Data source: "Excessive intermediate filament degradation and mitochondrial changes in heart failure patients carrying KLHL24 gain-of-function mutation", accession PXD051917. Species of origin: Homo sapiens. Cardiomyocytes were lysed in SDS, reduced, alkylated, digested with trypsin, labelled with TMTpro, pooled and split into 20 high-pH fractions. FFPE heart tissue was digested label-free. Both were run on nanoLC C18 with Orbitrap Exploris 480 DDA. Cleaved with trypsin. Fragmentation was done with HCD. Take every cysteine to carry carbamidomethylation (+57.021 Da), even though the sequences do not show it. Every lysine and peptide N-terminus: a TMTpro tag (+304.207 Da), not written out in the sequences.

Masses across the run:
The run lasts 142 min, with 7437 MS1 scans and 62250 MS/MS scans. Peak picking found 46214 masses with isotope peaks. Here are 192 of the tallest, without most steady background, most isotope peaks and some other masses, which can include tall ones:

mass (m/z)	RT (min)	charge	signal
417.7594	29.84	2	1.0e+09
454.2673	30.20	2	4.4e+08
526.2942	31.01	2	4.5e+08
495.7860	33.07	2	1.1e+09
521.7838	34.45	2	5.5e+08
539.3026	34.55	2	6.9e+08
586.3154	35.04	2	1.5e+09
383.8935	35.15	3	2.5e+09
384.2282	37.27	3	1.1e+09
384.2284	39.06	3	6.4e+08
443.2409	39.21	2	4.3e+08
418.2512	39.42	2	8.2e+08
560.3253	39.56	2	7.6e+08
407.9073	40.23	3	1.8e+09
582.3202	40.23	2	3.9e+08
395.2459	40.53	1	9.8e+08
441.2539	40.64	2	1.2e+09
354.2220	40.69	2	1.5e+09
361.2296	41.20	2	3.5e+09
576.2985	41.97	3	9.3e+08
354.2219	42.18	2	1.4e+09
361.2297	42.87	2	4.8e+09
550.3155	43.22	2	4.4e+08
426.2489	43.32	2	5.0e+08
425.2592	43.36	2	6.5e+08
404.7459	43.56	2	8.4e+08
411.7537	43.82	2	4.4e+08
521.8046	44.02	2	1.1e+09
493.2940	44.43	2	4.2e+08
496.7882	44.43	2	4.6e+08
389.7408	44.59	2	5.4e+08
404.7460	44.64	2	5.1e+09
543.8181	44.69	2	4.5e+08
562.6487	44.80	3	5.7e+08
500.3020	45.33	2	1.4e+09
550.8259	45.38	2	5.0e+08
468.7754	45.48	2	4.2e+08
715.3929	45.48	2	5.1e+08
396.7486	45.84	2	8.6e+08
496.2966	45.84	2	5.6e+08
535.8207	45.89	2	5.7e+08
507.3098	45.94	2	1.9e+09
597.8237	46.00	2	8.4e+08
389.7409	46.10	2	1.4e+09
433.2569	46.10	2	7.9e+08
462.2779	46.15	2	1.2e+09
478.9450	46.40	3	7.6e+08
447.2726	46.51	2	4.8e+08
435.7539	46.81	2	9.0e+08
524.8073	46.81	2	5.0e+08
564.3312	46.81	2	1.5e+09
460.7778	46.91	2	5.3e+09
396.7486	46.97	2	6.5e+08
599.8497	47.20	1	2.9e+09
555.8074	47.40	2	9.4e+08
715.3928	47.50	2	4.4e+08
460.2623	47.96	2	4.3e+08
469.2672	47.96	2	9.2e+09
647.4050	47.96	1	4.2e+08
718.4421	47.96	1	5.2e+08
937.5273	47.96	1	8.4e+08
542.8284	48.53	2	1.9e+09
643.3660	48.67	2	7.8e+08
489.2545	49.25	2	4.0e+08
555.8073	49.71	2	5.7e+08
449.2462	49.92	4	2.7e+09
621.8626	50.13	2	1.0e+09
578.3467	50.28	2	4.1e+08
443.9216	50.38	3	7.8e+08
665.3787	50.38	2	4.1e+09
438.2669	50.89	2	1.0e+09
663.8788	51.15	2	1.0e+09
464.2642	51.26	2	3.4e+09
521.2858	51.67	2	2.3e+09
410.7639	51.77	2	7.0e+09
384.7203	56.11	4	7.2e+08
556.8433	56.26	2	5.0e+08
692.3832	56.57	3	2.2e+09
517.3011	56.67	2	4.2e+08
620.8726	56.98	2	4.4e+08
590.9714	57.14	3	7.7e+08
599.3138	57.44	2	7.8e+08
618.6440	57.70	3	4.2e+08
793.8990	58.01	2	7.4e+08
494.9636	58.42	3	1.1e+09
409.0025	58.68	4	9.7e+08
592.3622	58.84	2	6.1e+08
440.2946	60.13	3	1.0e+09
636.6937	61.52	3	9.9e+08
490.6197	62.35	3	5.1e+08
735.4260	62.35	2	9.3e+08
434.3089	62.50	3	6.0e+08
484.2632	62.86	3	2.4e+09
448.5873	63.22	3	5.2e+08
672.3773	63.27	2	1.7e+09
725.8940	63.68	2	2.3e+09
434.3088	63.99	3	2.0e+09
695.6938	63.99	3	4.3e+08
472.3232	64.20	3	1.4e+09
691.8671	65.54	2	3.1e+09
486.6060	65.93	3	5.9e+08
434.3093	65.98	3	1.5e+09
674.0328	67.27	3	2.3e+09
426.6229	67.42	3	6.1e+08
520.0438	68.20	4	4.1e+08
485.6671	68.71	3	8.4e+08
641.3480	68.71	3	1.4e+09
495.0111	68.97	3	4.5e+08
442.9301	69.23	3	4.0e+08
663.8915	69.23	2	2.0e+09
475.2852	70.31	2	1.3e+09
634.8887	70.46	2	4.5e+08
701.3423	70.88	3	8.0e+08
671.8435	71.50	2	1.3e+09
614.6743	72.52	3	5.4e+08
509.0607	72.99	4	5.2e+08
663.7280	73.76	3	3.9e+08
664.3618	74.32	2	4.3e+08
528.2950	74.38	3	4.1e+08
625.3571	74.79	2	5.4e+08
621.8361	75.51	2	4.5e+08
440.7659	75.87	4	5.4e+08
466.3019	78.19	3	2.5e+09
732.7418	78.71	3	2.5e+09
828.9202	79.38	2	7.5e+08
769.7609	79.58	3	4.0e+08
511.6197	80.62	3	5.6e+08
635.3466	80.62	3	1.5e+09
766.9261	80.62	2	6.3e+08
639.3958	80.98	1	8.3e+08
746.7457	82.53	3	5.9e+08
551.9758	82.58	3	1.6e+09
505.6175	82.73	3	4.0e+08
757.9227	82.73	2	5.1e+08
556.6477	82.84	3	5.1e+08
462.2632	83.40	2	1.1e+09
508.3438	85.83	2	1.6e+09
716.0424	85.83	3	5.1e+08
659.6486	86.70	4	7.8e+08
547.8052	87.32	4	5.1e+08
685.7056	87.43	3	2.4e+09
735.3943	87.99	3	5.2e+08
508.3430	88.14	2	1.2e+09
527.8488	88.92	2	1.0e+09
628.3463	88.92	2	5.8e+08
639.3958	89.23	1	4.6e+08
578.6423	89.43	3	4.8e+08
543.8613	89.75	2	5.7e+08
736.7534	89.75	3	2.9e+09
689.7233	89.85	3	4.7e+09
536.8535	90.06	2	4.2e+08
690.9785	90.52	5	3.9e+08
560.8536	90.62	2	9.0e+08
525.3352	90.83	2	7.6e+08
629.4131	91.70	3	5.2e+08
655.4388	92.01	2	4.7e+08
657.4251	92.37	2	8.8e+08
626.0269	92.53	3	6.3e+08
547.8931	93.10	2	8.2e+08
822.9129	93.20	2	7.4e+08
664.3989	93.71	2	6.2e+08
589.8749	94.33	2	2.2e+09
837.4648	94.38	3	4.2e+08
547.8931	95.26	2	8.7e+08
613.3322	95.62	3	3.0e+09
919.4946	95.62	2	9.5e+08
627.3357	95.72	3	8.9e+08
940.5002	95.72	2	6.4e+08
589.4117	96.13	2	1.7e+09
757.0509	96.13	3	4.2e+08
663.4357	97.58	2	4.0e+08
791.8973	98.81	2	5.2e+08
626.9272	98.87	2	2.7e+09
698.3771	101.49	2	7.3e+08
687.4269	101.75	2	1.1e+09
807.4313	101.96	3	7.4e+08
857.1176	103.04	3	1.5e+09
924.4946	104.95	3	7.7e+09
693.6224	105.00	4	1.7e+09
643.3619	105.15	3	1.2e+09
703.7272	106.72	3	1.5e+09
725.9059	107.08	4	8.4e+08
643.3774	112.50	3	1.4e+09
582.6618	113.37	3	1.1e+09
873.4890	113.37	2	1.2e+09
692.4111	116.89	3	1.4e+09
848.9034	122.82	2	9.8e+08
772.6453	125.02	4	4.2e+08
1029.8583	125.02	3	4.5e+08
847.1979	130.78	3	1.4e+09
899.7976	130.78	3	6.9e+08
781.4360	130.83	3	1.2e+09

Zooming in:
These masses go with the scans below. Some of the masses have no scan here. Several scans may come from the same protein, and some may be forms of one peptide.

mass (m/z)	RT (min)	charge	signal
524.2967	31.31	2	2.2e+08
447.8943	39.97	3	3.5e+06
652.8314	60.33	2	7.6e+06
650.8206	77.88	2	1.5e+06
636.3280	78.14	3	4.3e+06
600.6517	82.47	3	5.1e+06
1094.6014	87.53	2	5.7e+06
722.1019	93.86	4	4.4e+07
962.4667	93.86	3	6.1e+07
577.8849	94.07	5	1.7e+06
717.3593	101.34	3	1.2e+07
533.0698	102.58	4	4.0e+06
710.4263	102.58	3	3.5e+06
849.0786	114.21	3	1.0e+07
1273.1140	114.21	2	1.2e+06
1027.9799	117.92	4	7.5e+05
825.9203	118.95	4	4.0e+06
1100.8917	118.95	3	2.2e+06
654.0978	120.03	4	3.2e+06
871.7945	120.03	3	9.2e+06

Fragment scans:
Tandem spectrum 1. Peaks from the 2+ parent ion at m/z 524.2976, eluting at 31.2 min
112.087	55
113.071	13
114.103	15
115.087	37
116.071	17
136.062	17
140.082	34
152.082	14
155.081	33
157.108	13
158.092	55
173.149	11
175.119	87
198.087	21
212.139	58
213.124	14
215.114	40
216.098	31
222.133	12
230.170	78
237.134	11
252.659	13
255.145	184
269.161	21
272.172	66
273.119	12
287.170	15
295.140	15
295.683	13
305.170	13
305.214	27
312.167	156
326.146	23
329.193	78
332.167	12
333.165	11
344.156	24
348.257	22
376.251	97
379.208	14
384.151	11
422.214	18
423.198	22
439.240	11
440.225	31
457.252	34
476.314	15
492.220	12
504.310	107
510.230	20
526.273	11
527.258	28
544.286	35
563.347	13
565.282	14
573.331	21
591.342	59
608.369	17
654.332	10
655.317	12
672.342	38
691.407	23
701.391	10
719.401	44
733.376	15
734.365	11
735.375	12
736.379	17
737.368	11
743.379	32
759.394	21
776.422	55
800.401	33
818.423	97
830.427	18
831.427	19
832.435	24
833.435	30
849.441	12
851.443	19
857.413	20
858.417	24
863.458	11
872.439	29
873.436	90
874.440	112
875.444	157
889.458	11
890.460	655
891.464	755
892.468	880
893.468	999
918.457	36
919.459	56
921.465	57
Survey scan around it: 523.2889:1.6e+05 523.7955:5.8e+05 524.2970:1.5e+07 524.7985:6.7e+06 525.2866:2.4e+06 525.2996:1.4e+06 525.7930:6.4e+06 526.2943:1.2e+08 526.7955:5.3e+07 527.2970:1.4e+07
Labelled peaks: 255.15: y2-17; 312.17: y3-17; 504.31: b2; 376.25: b1; 175.12: y1; 329.19: y3; 272.17: y2; 591.34: b3; 158.09: y1-17; 776.42: b5; 112.09: immonium R-17; 719.40: b4; 672.34: y6; 544.29: y5; 457.25: y4; 440.23: y4-17; 527.26: y5-17; 305.21: whole tag; 344.16: QSQ internal; 691.41: a4; 326.15: QSQ-18 internal; 348.26: a1; 759.39: b5-17; 573.33: b3-18; 476.31: a2; 563.35: a3; 157.11: y1-18; 655.32: y6-17; 273.12: SQG internal; 439.24: y4-18; 526.27: y5-18; 654.33: y6-18; 701.39: b4-18
Sequence: AQSQGPR
Conf.: almost certain
From: Synaptopodin 2-like protein (SYNPO2L, Q9H987)

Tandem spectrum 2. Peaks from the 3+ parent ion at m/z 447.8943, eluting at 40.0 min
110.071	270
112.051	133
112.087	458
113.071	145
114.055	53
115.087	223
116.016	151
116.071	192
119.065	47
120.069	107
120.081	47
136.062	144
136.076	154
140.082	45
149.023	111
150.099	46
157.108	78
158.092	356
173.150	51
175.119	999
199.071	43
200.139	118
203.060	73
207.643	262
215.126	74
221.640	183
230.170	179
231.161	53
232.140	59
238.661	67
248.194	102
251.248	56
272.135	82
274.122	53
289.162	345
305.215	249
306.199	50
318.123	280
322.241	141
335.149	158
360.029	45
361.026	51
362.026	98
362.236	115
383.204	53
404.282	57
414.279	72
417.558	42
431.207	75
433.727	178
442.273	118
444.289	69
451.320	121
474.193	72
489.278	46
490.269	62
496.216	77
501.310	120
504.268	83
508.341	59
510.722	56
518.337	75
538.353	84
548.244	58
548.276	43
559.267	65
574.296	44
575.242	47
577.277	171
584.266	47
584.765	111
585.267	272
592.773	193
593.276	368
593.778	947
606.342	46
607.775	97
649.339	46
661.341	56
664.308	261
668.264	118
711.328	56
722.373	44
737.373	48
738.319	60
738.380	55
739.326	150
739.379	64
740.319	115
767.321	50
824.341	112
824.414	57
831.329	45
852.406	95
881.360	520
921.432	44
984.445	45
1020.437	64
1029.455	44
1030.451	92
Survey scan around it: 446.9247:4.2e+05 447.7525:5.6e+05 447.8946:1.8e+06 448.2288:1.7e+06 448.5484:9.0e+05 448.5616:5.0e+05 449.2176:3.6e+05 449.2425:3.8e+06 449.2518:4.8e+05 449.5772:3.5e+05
Labelled peaks: 175.12: y1; 881.36: y7; 112.09: immonium R-17; 158.09: y1-17; 318.12: y2-17; 664.31: y5; 305.22: whole tag; 577.28: y4; 335.15: y2; 501.31: b2-17; 824.34: y6; 504.27: b6(2+); 157.11: y1-18; 431.21: y3-17; 518.34: b2; 559.27: y4-18; 661.34: b3-17; 231.16: b1(2+); 383.20: b4(2+)
Sequence: RGCSELCR
Conf.: almost certain
From: Signal-induced proliferation-associated 1-like protein 2 (SIPA1L2, Q9P2F8)

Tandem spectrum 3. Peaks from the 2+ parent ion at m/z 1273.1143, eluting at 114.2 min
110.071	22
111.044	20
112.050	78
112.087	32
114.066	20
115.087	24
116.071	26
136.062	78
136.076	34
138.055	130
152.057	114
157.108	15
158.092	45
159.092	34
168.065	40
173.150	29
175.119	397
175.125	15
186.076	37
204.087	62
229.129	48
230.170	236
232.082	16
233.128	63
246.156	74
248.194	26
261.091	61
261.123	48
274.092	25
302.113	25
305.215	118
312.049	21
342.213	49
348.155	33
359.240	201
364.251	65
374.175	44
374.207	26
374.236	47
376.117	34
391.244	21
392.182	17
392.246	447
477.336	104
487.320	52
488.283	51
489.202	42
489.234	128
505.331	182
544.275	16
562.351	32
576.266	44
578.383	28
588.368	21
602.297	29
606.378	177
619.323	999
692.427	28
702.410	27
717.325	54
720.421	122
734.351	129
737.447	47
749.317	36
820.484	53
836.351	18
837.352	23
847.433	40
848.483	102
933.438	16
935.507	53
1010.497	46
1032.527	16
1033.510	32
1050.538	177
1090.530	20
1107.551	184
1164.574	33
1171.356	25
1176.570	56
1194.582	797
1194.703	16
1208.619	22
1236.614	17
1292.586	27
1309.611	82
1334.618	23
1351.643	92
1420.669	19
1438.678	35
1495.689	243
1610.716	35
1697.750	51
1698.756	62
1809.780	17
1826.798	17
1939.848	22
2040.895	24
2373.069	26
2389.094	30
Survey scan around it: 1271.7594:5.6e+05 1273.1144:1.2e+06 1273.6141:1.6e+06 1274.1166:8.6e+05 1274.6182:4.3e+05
Labelled peaks: 619.32: y5; 1194.58: y10; 392.25: b1; 175.12: y1; 1495.69: y12; 359.24: y3; 1107.55: y9; 505.33: b2; 606.38: b3; 1050.54: b7; 734.35: y6; 489.23: PYLD internal; 720.42: b4; 305.22: whole tag; 477.34: a2; 848.48: b5; 1351.64: b9; 1309.61: y11; 246.16: y2; 364.25: a1; 233.13: PY-28 internal; 1698.76: y14 M+1; 261.09: ME internal; 1176.57: y10-18; 717.33: y6-17; 935.51: b6; 820.48: a5; 487.32: b2-18; 1697.75: y14; 488.28: y4; 342.21: y3-17; 229.13: y2-17; 261.12: PY internal; 1010.50: y8; 158.09: y1-17; 374.18: MEL internal; 489.20: LDME internal; 847.43: y7; 749.32: PYLDME internal; 1610.72: y13; 1438.68: b10; 159.09: immonium W; 376.12: DME internal; 136.08: immonium Y; 348.16: SPY internal; 1033.51: b7-17; 112.09: immonium R-17; 602.30: y5-17; 692.43: a4; 578.38: a3; 702.41: b4-18; 1292.59: y11-17; 374.21: PYL internal; 302.11: DW internal; 2040.90: y17; 1334.62: b9-17; 1939.85: y16; 1208.62: a8; 588.37: b3-18; 1090.53: y9-17; 1420.67: b10-18; 1236.61: b8; 392.18: YLD internal; 1032.53: b7-18; 157.11: y1-18
Sequence: SLTNQSDWDSPYLDMELAR
Conf.: almost certain
From: Synaptopodin 2-like protein (SYNPO2L, Q9H987)

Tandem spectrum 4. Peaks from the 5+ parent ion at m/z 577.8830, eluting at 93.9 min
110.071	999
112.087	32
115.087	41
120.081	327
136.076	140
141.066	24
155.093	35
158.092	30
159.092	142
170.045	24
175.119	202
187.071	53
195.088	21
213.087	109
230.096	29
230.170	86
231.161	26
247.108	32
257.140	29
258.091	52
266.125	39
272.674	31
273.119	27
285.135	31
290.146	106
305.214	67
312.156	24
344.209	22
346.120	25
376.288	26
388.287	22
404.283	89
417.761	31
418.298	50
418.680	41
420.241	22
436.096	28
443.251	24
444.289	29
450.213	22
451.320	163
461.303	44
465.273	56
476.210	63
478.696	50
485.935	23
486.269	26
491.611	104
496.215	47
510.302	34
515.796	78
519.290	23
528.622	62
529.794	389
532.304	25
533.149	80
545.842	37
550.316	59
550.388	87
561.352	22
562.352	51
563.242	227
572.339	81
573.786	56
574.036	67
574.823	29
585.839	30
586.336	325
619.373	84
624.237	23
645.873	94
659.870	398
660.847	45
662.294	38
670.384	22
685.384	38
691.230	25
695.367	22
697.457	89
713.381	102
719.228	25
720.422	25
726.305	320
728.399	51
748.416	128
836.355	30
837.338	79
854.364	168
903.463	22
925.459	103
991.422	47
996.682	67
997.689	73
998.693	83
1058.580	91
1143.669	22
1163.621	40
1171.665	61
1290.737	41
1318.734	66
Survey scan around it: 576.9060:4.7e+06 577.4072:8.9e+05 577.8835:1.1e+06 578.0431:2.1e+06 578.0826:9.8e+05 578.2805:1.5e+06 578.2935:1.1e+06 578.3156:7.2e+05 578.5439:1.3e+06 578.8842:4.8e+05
Labelled peaks: 110.07: immonium H; 120.08: immonium F; 451.32: y1; 159.09: immonium W; 748.42: b5; 697.46: y3; 404.28: b1; 550.39: y2; 619.37: b4; 533.15: PCCD internal; 305.21: whole tag; 562.35: b3; 660.85: y10(2+); 461.30: b2; 266.13: AGH internal; 510.30: y7(2+); 417.76: y4(2+); 574.82: y8(2+); 436.10: CCD internal; 376.29: a1; 720.42: a5; 719.23: PCCDW internal
Sequence: VGTGEPCCDWVGDEGAGHFVK
Conf.: almost certain
From: 6-phosphogluconate dehydrogenase, decarboxylating (PGD, P52209)
Probably mixed in: RPELEEIFHQYSGEDR, charge 4, m/z 578.04; its peaks: 175.12: y1; 290.15: y2; 476.21: y4; 563.24: y5; 726.31: y6; 854.36: y7; 991.42: y8; 1058.58: b6; 1171.67: b7; 1318.73: b8

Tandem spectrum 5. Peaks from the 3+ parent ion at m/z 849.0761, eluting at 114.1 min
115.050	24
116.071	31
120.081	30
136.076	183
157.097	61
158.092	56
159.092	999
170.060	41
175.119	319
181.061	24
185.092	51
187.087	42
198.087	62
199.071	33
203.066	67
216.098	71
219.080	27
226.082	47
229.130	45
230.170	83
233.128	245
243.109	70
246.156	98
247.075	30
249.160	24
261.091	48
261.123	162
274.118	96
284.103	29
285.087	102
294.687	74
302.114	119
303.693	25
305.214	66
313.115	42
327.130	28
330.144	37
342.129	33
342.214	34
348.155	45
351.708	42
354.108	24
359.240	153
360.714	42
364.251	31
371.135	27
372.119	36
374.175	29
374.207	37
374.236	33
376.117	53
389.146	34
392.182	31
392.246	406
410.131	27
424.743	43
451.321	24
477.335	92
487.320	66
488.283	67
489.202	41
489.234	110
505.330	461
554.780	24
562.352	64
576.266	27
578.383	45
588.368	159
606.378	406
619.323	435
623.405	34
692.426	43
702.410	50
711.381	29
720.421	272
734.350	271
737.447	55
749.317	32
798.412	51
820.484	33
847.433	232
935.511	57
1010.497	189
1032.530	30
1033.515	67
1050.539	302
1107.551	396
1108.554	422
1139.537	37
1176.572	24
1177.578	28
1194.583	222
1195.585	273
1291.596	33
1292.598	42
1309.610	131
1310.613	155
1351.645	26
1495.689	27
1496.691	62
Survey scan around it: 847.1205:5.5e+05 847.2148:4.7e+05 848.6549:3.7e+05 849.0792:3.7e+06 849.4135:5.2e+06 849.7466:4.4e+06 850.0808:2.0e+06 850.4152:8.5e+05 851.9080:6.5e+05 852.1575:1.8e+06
Same neutral mass as scan 3, at another charge and at about the same time. Shared peaks include that scan's y5, y6, y7, y8, y9, y10, y11 and y12.
Labelled peaks: 159.09: immonium W; 505.33: b2; 619.32: y5; 1108.55: y9 M+1; 392.25: b1; 606.38: b3; 1107.55: y9; 175.12: y1; 1050.54: b7; 1195.59: y10 M+1; 720.42: b4; 734.35: y6; 233.13: PY-28 internal; 847.43: y7; 1194.58: y10; 1010.50: y8; 136.08: immonium Y; 261.12: PY internal; 588.37: b3-18; 1310.61: y11 M+1; 359.24: y3; 1309.61: y11; 302.11: DW internal; 489.23: PYLD internal; 246.16: y2; 274.12: DW-28 internal; 477.34: a2; 216.10: TN internal; 243.11: NQ internal; 1033.52: b7-17; 203.07: SD internal; 488.28: y4; 305.21: whole tag; 487.32: b2-18; 198.09: TN-18 internal; 157.10: SP-28 internal; 935.51: b6; 158.09: y1-17; 376.12: DME internal; 185.09: SP internal; 702.41: b4-18; 261.09: ME internal; 229.13: y2-17; 578.38: a3; 348.16: SPY internal; 692.43: a4; 1292.60: y11-18 M+1; 489.20: LDME internal; 330.14: SPY-18 internal; 374.21: PYL internal; 342.21: y3-17; 389.15: SDW internal; 1291.60: y11-18; 749.32: PYLDME internal; 392.18: YLD internal; 364.25: a1; 1032.53: b7-18; 247.08: DM internal; 374.18: MEL internal; 1177.58: y10-18 M+1; 1495.69: y12; 219.08: DM-28 internal; 371.14: SDW-18 internal; 1351.65: b9; 1176.57: y10-18
Sequence: SLTNQSDWDSPYLDMELAR
Conf.: almost certain
From: Synaptopodin 2-like protein (SYNPO2L, Q9H987)

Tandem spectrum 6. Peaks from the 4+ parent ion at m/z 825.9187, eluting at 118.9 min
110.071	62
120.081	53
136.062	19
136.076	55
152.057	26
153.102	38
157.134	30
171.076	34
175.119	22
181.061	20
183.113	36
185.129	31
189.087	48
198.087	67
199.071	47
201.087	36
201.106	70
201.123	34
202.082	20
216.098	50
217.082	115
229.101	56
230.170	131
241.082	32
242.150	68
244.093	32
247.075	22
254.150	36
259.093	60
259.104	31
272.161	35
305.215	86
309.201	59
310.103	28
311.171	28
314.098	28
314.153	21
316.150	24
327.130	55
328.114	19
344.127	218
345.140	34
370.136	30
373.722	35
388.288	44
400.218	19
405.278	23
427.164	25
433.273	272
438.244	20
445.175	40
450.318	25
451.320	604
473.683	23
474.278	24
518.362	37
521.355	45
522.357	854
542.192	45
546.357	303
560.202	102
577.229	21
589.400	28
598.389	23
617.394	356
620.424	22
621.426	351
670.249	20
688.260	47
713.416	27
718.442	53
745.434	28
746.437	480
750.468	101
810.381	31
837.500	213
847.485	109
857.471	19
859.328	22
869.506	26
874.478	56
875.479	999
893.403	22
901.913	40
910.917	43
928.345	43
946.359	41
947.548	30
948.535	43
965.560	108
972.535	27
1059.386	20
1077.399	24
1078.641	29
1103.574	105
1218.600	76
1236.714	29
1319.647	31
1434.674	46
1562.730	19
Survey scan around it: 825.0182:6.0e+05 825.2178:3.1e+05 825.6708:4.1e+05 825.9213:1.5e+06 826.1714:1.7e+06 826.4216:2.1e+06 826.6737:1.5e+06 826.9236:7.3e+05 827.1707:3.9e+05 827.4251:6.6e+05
Labelled peaks: 875.48: b5; 522.36: y2; 451.32: y1; 746.44: b4; 617.39: b3; 621.43: y3; 546.36: b2; 433.27: b1; 344.13: PMD internal; 837.50: y5; 217.08: DT internal; 847.49: a5; 965.56: y6; 1103.57: b7; 560.20: PMDTD internal; 750.47: y4; 305.22: whole tag; 1218.60: b8; 201.11: PM-28 internal; 242.15: IQ internal; 198.09: QS-18 internal; 259.09: EE internal; 229.10: PM internal; 327.13: TDQ-18 internal; 718.44: a4; 216.10: QS internal; 189.09: DT-28 internal; 199.07: DT-18 internal; 688.26: PMDTDQ internal; 1434.67: b10; 948.54: y6-17; 445.18: PMDT internal; 518.36: a2; 183.11: LS-18 internal; 254.15: LSA-18 internal; 201.09: AE internal; 272.16: LSA internal; 345.14: TDQ internal; 201.12: LS internal; 241.08: EE-18 internal; 244.09: DQ internal; 185.13: LA internal; 259.10: GNS internal; 1319.65: b9; 157.13: LA-28 internal; 947.55: y6-18; 1078.64: y7; 1236.71: y9; 589.40: a3; 972.54: b6; 316.15: SEV internal; 474.28: y6-18(2+); 405.28: a1; 247.08: MD internal; 202.08: NS internal; 400.22: SAIQ internal; 857.47: b5-18; 1562.73: b11
Sequence: QLAEEPMDTDQGNSMLSAIQSEVAK
Conf.: almost certain
From: Isoform 2 of Ubiquitin carboxyl-terminal hydrolase isozyme L5 (UCHL5, Q9Y5K5-2)

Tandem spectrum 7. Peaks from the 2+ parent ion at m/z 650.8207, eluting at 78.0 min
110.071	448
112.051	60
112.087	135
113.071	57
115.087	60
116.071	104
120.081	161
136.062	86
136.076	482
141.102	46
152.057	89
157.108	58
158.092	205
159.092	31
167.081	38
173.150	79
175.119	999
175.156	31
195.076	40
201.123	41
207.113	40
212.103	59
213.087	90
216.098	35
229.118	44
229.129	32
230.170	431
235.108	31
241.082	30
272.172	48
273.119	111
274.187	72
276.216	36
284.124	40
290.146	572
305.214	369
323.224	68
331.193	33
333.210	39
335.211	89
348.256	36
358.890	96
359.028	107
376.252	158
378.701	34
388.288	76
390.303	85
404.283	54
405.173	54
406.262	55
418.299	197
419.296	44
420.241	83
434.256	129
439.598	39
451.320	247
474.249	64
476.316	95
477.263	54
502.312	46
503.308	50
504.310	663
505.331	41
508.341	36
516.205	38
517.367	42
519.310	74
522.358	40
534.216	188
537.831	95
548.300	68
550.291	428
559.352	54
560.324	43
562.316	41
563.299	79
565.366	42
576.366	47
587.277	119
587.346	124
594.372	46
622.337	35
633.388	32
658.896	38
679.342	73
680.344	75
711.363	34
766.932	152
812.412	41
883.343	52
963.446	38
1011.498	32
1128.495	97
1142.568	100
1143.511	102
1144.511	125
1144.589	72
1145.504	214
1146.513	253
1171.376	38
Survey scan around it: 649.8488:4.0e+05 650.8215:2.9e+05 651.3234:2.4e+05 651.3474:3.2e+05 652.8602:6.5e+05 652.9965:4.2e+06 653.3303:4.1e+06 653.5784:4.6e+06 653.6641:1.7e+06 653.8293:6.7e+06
Labelled peaks: 175.12: y1; 290.15: y2; 305.21: whole tag; 158.09: y1-17; 418.30: b1; 534.22: y4; 120.08: immonium F; 112.09: immonium R-17; 273.12: y2-17; 390.30: a1; 157.11: y1-18; 405.17: y3; 883.34: y7; 565.37: b2; 516.21: y4-18; 1011.50: b6
Sequence: LFSDEDDR
Conf.: almost certain
From: Protein lin-9 homolog (LIN9, Q5TKA1)

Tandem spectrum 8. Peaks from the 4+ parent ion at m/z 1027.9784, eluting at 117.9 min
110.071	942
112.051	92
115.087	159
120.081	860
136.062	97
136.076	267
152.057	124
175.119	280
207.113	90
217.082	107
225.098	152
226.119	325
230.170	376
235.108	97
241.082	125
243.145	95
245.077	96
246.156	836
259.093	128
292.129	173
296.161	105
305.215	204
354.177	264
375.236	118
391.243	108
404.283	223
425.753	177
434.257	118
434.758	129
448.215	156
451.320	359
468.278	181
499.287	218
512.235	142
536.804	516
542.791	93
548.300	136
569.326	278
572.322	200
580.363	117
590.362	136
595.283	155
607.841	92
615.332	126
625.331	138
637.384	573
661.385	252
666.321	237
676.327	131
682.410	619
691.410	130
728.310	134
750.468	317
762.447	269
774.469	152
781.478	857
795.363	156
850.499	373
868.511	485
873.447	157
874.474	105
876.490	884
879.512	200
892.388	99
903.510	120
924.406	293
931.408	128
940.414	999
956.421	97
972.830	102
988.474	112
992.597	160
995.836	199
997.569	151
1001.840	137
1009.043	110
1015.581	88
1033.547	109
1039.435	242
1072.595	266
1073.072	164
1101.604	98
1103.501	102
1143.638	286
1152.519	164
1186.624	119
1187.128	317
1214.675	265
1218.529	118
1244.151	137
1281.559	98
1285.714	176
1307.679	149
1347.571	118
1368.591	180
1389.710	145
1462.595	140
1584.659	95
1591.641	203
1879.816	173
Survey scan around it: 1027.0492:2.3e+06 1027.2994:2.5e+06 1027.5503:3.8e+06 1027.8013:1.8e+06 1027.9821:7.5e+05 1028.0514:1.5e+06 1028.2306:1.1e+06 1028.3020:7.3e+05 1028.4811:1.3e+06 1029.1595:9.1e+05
Labelled peaks: 940.41: y17(2+); 120.08: immonium F; 781.48: b4; 246.16: y2; 682.41: b3; 868.51: b5; 850.50: b5-18; 924.41: y8; 1143.64: b8; 175.12: y1; 569.33: b2; 136.08: immonium Y; 1072.60: b7; 1214.68: b9; 1039.44: y9; 666.32: y6; 305.22: whole tag; 468.28: b1; 1368.59: y12; 1285.71: b10; 292.13: SFG internal; 1879.82: y17; 1152.52: y10; 448.22: y4; 795.36: y7; 595.28: y5; 997.57: b6-18; 512.24: PPTSE internal; 259.09: EE internal; 931.41: y17-18(2+); 241.08: EE-18 internal; 217.08: SE internal; 296.16: PPT internal; 1281.56: y11; 235.11: SF internal; 245.08: ED internal; 1584.66: y14; 207.11: SF-28 internal; 1015.58: b6
Sequence: YTLVSFGAAAGTGAEEEDGVPPTSESELDEEAFSDAR
Conf.: almost certain
From: Synaptopodin 2-like protein (SYNPO2L, Q9H987)

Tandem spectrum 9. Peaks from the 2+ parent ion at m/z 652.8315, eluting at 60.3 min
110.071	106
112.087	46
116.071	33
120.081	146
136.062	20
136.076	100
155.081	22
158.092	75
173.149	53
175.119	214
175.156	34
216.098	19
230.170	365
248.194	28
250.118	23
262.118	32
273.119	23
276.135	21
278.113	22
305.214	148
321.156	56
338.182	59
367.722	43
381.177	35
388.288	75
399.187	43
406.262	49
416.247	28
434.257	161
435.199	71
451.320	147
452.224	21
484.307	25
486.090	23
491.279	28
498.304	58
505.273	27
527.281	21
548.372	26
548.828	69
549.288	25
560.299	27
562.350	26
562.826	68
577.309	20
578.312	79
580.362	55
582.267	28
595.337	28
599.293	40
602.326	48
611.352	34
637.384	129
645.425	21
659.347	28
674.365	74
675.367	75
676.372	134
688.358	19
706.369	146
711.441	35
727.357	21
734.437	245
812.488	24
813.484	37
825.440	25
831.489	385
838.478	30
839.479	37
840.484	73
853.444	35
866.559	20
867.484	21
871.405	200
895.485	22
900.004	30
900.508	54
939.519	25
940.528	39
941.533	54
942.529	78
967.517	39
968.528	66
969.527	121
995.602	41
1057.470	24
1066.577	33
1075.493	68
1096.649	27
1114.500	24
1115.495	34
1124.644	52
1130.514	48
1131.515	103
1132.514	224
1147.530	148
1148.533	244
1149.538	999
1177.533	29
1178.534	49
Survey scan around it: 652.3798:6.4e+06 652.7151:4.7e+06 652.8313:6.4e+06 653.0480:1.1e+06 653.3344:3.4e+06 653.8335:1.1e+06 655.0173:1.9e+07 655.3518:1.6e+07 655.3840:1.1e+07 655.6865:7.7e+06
Labelled peaks: 175.12: y1; 871.41: y7; 434.26: b1; 305.21: whole tag; 706.37: b4; 120.08: immonium F; 136.08: immonium Y; 578.31: b3; 158.09: y1-17; 435.20: y3-17; 338.18: y2; 321.16: y2-17; 406.26: a1; 112.09: immonium R-17; 599.29: y4; 853.44: b5; 491.28: b2; 582.27: y4-17; 560.30: b3-18; 825.44: a5; 273.12: GSQ internal; 452.22: y3; 727.36: y5; 688.36: b4-18
Sequence: EGSQFNYR
Conf.: almost certain
From: Signal-induced proliferation-associated 1-like protein 2 (SIPA1L2, Q9P2F8)
Probably mixed in: EKEEPPGEK, charge 3, m/z 652.38; its peaks: 451.32: y1; 580.36: y2; 637.38: y3; 734.44: y4; 831.49: y5; 866.56: b2; 995.60: b3; 1124.64: b4

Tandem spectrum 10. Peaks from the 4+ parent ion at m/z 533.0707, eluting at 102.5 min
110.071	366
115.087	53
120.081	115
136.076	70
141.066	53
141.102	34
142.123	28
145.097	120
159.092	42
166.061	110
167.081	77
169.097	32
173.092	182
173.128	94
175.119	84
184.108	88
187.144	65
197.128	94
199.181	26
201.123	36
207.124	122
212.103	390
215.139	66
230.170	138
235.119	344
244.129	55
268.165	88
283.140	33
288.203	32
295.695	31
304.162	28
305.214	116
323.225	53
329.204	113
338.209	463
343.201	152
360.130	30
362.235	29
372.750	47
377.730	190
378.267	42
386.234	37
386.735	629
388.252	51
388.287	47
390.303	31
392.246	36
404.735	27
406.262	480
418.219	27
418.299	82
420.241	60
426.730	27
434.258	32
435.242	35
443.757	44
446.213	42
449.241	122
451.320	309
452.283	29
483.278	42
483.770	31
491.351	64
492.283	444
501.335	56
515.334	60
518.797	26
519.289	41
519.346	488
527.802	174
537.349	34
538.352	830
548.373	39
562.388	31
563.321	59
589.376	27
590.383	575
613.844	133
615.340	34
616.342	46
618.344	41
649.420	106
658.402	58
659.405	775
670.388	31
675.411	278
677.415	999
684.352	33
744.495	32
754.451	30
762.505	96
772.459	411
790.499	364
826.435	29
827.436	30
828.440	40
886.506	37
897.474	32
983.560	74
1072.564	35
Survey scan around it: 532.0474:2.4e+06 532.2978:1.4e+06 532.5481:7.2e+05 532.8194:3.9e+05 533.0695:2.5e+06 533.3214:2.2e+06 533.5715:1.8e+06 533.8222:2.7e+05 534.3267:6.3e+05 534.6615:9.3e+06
Labelled peaks: 677.42: b4; 538.35: y2; 659.41: b4-18; 386.74: y4(2+); 590.38: b3; 519.35: b2; 406.26: b1; 338.21: y3(2+); 492.28: y6(2+); 772.46: y4; 212.10: PN internal; 110.07: immonium H; 790.50: b5; 235.12: PH internal; 451.32: y1; 675.41: y3; 377.73: y4-18(2+); 173.09: TA internal; 527.80: y7(2+); 613.84: y9(2+); 207.12: PH-28 internal; 145.10: TA-28 internal; 305.21: whole tag; 329.20: y3-18(2+); 649.42: a4; 762.51: a5; 173.13: SL-28 internal; 197.13: LT-18 internal; 184.11: PN-28 internal; 983.56: y6; 215.14: LT internal; 187.14: LT-28 internal; 491.35: a2; 563.32: y8(2+); 501.34: b2-18; 244.13: TAA internal; 443.76: y5(2+); 378.27: a1; 483.28: y6-18(2+); 446.21: PNPH internal; 519.29: y7-17(2+); 886.51: y5; 201.12: SL internal; 435.24: y5-17(2+); 141.10: AP-28 internal; 283.14: APN internal; 169.10: AP internal; 670.39: y10(2+); 562.39: a3; 483.77: y6-17(2+); 754.45: y4-18; 518.80: y7-18(2+)
Sequence: TIASLLTAAPNPHSK
Conf.: almost certain
From: Synaptopodin 2-like protein (SYNPO2L, Q9H987)

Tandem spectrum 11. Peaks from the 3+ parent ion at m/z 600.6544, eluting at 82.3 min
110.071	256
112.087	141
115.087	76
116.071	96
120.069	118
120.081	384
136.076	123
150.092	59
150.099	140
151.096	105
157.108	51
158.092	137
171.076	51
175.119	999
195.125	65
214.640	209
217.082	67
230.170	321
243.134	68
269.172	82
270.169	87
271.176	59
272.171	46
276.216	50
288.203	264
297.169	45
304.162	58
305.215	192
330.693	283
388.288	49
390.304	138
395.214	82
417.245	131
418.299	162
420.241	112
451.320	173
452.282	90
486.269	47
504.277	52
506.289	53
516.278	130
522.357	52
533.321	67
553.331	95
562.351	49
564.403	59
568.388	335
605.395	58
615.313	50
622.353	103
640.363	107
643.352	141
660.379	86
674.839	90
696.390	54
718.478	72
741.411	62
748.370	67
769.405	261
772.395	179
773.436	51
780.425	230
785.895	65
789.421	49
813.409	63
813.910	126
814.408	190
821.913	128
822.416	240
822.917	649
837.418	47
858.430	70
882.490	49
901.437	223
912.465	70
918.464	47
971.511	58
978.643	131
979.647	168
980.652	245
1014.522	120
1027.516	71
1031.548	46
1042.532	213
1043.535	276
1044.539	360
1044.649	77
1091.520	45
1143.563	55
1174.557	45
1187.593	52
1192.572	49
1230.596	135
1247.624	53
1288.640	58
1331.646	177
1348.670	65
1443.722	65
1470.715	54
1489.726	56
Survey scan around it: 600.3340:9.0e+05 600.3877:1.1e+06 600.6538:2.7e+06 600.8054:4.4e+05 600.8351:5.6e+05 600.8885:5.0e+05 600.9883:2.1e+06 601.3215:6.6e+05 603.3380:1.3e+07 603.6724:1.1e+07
Labelled peaks: 175.12: y1; 120.08: immonium F; 330.69: y5(2+); 769.41: b4; 901.44: y7-17; 305.22: whole tag; 772.40: y6-17; 1331.65: y11-17; 112.09: immonium R-17; 643.35: y5-17; 158.09: y1-17; 1230.60: y10-17; 417.25: y3; 516.28: y8(2+); 1014.52: y8-17; 640.36: b3; 622.35: b3-18; 553.33: b2; 674.84: y11(2+); 452.28: b1; 660.38: y5; 395.21: y6(2+); 1348.67: y11; 741.41: a4; 304.16: y2; 1143.56: y9-17; 1247.62: y10; 157.11: y1-18; 615.31: y10-18(2+); 882.49: b5; 789.42: y6; 486.27: ESRL internal; 918.46: y7; 1031.55: y8
Sequence: FTSELEESRLER
Conf.: almost certain
From: Signal-induced proliferation-associated 1-like protein 2 (SIPA1L2, Q9P2F8)
Probably mixed in: DLYSELR, charge 2, m/z 600.33; its peaks: 288.20: y2; 504.28: y4; 696.39: b3; 780.43: y6; 912.47: b5

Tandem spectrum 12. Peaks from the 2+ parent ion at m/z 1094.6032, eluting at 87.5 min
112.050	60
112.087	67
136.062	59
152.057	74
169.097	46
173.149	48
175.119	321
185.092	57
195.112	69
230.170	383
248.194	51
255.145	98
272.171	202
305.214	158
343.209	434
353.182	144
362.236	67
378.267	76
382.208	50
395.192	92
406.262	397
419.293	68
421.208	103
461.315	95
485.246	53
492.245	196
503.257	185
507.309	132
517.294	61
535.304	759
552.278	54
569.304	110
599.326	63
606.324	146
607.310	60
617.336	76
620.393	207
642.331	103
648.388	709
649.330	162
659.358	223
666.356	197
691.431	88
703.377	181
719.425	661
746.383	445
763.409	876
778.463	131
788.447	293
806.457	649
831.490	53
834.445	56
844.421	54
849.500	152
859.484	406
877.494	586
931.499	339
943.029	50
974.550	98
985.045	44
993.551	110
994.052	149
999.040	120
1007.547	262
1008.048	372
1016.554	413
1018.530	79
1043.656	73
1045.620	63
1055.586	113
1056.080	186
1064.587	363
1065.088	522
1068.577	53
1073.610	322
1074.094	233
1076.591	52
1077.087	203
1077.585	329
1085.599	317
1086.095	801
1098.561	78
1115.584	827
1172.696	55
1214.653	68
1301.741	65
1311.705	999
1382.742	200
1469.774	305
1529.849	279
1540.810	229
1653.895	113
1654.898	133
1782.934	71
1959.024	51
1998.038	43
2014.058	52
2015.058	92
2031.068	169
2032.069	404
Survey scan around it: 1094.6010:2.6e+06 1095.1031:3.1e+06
Labelled peaks: 1311.71: y13; 763.41: y7; 1115.58: y11; 1086.10: p-17(2+); 535.30: b2; 648.39: b3; 719.43: b4; 806.46: b5; 877.49: b6; 746.38: y7-17; 343.21: y3; 859.48: b6-18; 406.26: b1; 931.50: y9; 1073.61: b8; 175.12: y1; 1085.60: p-18(2+); 1469.77: y15; 788.45: b5-18; 1540.81: y16; 620.39: a3; 272.17: y2; 1382.74: y14; 666.36: y6; 492.25: PPPEA internal; 649.33: y6-17; 305.21: whole tag; 849.50: a6; 353.18: PSPA internal; 1654.90: y17 M+1; 507.31: a2; 778.46: a5; 1653.90: y17; 569.30: y5; 421.21: PPPE internal; 255.15: y2-17; 974.55: b7; 395.19: PPEA internal; 691.43: a4; 1018.53: y10; 1098.56: y11-17; 378.27: a1; 1782.93: y18; 195.11: PP internal; 1214.65: y12; 112.09: immonium R-17; 1045.62: a8; 517.29: b2-18; 185.09: PS internal; 834.45: y8; 552.28: y5-17; 169.10: AP internal
Sequence: TELASAPVPSPAPPPEAPR
Conf.: almost certain
From: Synaptopodin 2-like protein (SYNPO2L, Q9H987)

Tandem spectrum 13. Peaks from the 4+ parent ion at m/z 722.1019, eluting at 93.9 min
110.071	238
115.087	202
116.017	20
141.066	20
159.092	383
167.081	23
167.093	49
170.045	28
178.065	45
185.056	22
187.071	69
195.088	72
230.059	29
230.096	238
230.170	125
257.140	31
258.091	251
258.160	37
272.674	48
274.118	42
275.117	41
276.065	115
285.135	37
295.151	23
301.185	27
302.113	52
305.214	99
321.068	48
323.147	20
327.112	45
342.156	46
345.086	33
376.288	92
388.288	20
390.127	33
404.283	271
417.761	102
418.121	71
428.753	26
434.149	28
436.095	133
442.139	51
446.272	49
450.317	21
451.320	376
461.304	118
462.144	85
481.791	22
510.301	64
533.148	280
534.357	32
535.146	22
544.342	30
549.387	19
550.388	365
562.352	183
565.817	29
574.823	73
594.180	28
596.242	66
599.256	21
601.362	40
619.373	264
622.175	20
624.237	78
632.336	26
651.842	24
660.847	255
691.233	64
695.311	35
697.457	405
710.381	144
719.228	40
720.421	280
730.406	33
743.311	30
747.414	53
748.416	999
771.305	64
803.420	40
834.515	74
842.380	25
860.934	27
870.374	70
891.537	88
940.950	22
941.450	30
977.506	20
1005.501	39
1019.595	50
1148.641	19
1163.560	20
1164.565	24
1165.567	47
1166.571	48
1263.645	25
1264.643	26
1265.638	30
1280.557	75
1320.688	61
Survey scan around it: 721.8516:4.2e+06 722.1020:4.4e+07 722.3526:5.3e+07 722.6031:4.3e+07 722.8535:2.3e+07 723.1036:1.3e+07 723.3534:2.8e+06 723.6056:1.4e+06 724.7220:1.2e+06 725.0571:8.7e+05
The same neutral mass as scan 4, at another charge and at about the same time. The peaks in common include that scan's b5, y1, y2, y3, y4(2+), y7(2+), y8(2+) and y10(2+).
Labelled peaks: 748.42: b5; 697.46: y3; 159.09: immonium W; 451.32: y1; 550.39: y2; 533.15: PCCD internal; 720.42: a5; 404.28: b1; 619.37: b4; 660.85: y10(2+); 258.09: PC internal; 110.07: immonium H; 230.10: PC-28 internal; 562.35: b3; 710.38: y11(2+); 436.10: CCD internal; 461.30: b2; 276.07: CD internal; 417.76: y4(2+); 305.21: whole tag; 376.29: a1; 891.54: y5; 462.14: CDW internal; 1280.56: b9; 834.52: y4; 574.82: y8(2+); 195.09: GH internal; 418.12: PCC internal; 187.07: GE internal; 510.30: y7(2+); 1320.69: y10; 302.11: DW internal; 1019.60: y7; 167.09: GH-28 internal; 446.27: y5(2+); 321.07: CC internal; 342.16: GHF internal; 274.12: DW-28 internal; 803.42: y12(2+); 601.36: b4-18; 719.23: PCCDW internal; 1005.50: b7; 285.14: HF internal; 730.41: b5-18; 534.36: a3; 257.14: HF-28 internal; 941.45: y14(2+) M+1; 544.34: b3-18; 565.82: y8-18(2+); 860.93: y13(2+); 632.34: y9(2+); 651.84: y10-18(2+); 481.79: y6(2+); 940.95: y14(2+); 622.18: CCDW internal; 323.15: GAGH internal; 977.51: a7; 1148.64: y8
Sequence: VGTGEPCCDWVGDEGAGHFVK
Conf.: almost certain
From: 6-phosphogluconate dehydrogenase, decarboxylating (PGD, P52209)

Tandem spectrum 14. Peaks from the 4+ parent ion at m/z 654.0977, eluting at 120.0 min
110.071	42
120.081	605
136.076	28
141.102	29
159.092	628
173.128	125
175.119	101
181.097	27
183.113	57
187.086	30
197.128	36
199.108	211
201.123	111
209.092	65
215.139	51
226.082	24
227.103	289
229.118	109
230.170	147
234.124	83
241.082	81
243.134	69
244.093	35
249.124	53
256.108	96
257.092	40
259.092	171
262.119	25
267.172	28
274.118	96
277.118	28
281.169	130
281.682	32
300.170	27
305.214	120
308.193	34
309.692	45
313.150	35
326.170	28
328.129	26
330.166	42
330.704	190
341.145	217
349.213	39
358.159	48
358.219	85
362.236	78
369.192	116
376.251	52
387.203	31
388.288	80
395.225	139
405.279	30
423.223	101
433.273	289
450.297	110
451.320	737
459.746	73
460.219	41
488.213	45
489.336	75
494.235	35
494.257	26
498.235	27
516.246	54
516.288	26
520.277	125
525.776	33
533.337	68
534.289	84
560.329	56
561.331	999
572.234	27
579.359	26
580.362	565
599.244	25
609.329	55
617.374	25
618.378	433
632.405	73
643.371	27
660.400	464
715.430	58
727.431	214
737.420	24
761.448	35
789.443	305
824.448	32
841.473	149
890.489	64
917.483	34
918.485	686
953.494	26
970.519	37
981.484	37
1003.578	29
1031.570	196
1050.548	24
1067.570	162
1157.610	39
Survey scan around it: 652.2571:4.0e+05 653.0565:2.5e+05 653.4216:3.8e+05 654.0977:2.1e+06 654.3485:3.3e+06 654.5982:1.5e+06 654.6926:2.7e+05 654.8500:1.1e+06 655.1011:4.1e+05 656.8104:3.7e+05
Labelled peaks: 561.33: b3; 451.32: y1; 918.49: b6; 159.09: immonium W; 120.08: immonium F; 580.36: y2; 660.40: b4; 789.44: b5; 227.10: EP internal; 433.27: b2; 341.15: PEN internal; 727.43: y3; 199.11: EP-28 internal; 1031.57: b7; 259.09: EE internal; 1067.57: y6; 841.47: y4; 173.13: SL-28 internal; 305.21: whole tag; 369.19: IWS-18 internal; 201.12: SL internal; 229.12: VE internal; 256.11: WS-18 internal; 274.12: WS internal; 534.29: y6(2+); 234.12: NF-28 internal; 241.08: EE-18 internal; 362.24: b1; 632.41: a4; 243.13: EI internal; 533.34: a3; 209.09: EP-18 internal; 890.49: a6; 183.11: SL-18 internal; 516.25: EIWS internal; 249.12: FE-28 internal; 215.14: EI-28 internal; 358.16: VEE internal; 488.21: PENF internal; 330.17: SLE internal; 970.52: y5; 761.45: a5; 244.09: EN internal; 525.78: y6-17(2+); 281.68: y2-18(2+); 824.45: y4-17; 387.20: IWS internal; 405.28: a2; 1003.58: a7; 277.12: FE internal; 643.37: b4-17; 300.17: IW internal; 953.49: y5-17; 262.12: NF internal; 1050.55: y6-17; 226.08: EN-18 internal
Sequence: GAQVEEIWSLEPENFEK
Conf.: almost certain
From: Isoform 2 of Ubiquitin carboxyl-terminal hydrolase isozyme L5 (UCHL5, Q9Y5K5-2) (or a close relative)

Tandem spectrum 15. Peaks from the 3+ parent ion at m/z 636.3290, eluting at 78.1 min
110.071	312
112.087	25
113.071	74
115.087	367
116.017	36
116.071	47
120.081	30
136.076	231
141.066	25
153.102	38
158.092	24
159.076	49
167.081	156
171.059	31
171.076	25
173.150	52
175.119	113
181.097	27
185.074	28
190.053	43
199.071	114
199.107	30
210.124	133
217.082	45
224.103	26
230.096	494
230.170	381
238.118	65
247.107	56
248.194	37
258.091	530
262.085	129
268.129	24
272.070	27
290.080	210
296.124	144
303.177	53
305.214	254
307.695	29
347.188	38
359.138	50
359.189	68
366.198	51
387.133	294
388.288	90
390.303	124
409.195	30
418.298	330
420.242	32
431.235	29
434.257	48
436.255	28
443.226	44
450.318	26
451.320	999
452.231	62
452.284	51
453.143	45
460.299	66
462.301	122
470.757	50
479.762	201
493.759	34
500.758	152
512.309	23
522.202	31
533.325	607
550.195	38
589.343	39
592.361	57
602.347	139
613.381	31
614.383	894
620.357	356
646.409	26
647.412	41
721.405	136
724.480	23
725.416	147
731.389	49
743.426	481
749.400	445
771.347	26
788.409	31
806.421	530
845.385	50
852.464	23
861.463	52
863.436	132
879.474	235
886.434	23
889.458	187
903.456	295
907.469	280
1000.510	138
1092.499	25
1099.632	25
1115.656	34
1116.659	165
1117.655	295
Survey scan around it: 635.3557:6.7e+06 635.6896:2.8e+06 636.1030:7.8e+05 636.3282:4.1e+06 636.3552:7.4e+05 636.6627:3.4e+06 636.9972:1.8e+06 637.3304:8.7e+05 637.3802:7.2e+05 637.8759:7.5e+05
Labelled peaks: 451.32: y1; 614.38: y2; 533.33: b2; 806.42: b5; 258.09: PC internal; 230.10: PC-28 internal; 743.43: y3; 749.40: b4; 620.36: b3; 418.30: b1; 903.46: y4; 387.13: PCE internal; 907.47: b6; 305.21: whole tag; 879.47: a6; 136.08: immonium Y; 290.08: CE internal; 889.46: b6-18; 500.76: y5(2+); 725.42: y3-18; 602.35: b3-18; 1000.51: y5; 721.41: a4; 262.09: CE-28 internal; 390.30: a1; 199.07: SE-18 internal; 452.23: y4(2+); 592.36: a3; 359.14: TPC internal; 731.39: b4-18; 159.08: GT internal; 217.08: SE internal; 453.14: CEY internal; 443.23: y4-18(2+); 550.20: PCEY internal; 788.41: b5-18; 199.11: TP internal; 307.70: y2(2+); 272.07: CE-18 internal; 181.10: TP-18 internal; 141.07: GT-18 internal; 886.43: y4-17
Sequence: LDSEGTPCEYK
Conf.: almost certain
From: Signal-induced proliferation-associated 1-like protein 2 (SIPA1L2, Q9P2F8)

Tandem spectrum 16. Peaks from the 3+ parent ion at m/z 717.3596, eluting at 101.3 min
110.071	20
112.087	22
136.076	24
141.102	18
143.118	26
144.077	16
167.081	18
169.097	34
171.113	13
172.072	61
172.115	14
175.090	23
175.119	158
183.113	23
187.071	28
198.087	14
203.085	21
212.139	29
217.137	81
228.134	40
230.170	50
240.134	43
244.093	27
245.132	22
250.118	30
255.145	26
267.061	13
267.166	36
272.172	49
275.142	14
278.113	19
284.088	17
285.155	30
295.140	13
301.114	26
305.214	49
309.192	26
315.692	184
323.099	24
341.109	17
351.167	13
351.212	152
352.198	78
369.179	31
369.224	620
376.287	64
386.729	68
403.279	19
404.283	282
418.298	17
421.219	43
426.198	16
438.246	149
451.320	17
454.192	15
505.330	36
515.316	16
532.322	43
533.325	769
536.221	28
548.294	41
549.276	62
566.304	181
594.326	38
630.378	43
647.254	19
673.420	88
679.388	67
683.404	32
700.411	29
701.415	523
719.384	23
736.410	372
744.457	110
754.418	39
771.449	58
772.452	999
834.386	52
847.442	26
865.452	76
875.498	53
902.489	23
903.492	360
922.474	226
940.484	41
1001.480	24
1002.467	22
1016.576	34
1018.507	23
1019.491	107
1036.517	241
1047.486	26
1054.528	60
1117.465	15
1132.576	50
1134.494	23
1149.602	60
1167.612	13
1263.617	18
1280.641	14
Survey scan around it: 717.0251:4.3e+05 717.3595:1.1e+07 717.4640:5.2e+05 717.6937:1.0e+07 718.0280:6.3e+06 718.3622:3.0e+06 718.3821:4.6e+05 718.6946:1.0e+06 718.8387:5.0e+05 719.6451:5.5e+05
Labelled peaks: 772.45: b5; 533.33: b2; 369.22: y3; 701.42: b4; 736.41: y7-98; 903.49: b6; 404.28: b1; 1036.52: y10-98; 922.47: y9-98; 566.30: y5-98; 175.12: y1; 351.21: y3-18; 438.25: y4-98; 744.46: a5; 673.42: a4; 217.14: ML-28 internal; 352.20: y3-17; 865.45: y8-98; 679.39: y6-98; 376.29: a1; 172.07: NG internal; 1149.60: y11-98; 875.50: a6; 834.39: y7; 305.21: whole tag; 272.17: y2; 240.13: PAA internal; 630.38: b3; 228.13: LN internal; 505.33: a2; 169.10: PA internal; 1016.58: b7; 683.40: b4-18; 369.18: EPAA internal; 285.16: LNG internal; 187.07: GE internal; 536.22: y4; 244.09: GEG internal; 255.15: y2-17; 143.12: GL-28 internal; 301.11: NGE internal; 175.09: AM-28 internal; 1134.49: y10; 112.09: immonium R-17; 245.13: ML internal; 203.09: AM internal; 647.25: y5-17; 141.10: PA-28 internal; 515.32: b2-18; 144.08: NG-28 internal; 1117.47: y10-17; 1280.64: y12-98; 171.11: GL internal
Sequence: VEPAAMLNGEGLQS(+79.97)PPR
Conf.: almost certain
From: Synaptopodin 2-like protein (SYNPO2L, Q9H987)

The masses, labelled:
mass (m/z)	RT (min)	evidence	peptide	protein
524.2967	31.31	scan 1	AQSQGPR	SYNPO2L
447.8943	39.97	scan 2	RGCSELCR	SIPA1L2
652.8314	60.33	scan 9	EGSQFNYR	SIPA1L2
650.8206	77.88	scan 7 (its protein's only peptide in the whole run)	LFSDEDDR	LIN9 (rests on one peptide)
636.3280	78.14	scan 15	LDSEGTPCEYK	SIPA1L2
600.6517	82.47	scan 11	FTSELEESRLER	SIPA1L2
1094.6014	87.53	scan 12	TELASAPVPSPAPPPEAPR	SYNPO2L
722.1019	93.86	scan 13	VGTGEPCCDWVGDEGAGHFVK	PGD
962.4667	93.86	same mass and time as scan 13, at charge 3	VGTGEPCCDWVGDEGAGHFVK	PGD
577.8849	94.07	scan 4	VGTGEPCCDWVGDEGAGHFVK	PGD
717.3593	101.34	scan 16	VEPAAMLNGEGLQS(+79.97)PPR	SYNPO2L
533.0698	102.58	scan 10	TIASLLTAAPNPHSK	SYNPO2L
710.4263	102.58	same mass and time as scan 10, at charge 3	TIASLLTAAPNPHSK	SYNPO2L
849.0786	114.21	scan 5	SLTNQSDWDSPYLDMELAR	SYNPO2L
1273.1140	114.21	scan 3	SLTNQSDWDSPYLDMELAR	SYNPO2L
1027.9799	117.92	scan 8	YTLVSFGAAAGTGAEEEDGVPPTSESELDEEAFSDAR	SYNPO2L
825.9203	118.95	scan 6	QLAEEPMDTDQGNSMLSAIQSEVAK	UCHL5
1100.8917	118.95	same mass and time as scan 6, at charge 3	QLAEEPMDTDQGNSMLSAIQSEVAK	UCHL5
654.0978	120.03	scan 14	GAQVEEIWSLEPENFEK	UCHL5 (or a close relative)
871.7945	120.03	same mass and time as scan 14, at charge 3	GAQVEEIWSLEPENFEK	UCHL5 (or a close relative)

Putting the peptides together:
- Scans 1, 3, 5, 8, 10, 12 and 16: 6 peptides of Synaptopodin 2-like protein (SYNPO2L, Q9H987). These scans cover residues 279-293, 308-363, 408-424, 831-837 and 922-940 of its 977 residues.
- Scans 2, 9, 11 and 15: 4 peptides of Signal-induced proliferation-associated 1-like protein 2 (SIPA1L2, Q9P2F8). These scans cover residues 307-318, 525-532, 1032-1039 and 1047-1057 of its 1722 residues.
- Scans 6 and 14: 2 peptides of Isoform 2 of Ubiquitin carboxyl-terminal hydrolase isozyme L5 (UCHL5, Q9Y5K5-2). These scans cover residues 29-45 and 241-265 of its 316 residues. 1 of the peptides could also come from a close relative.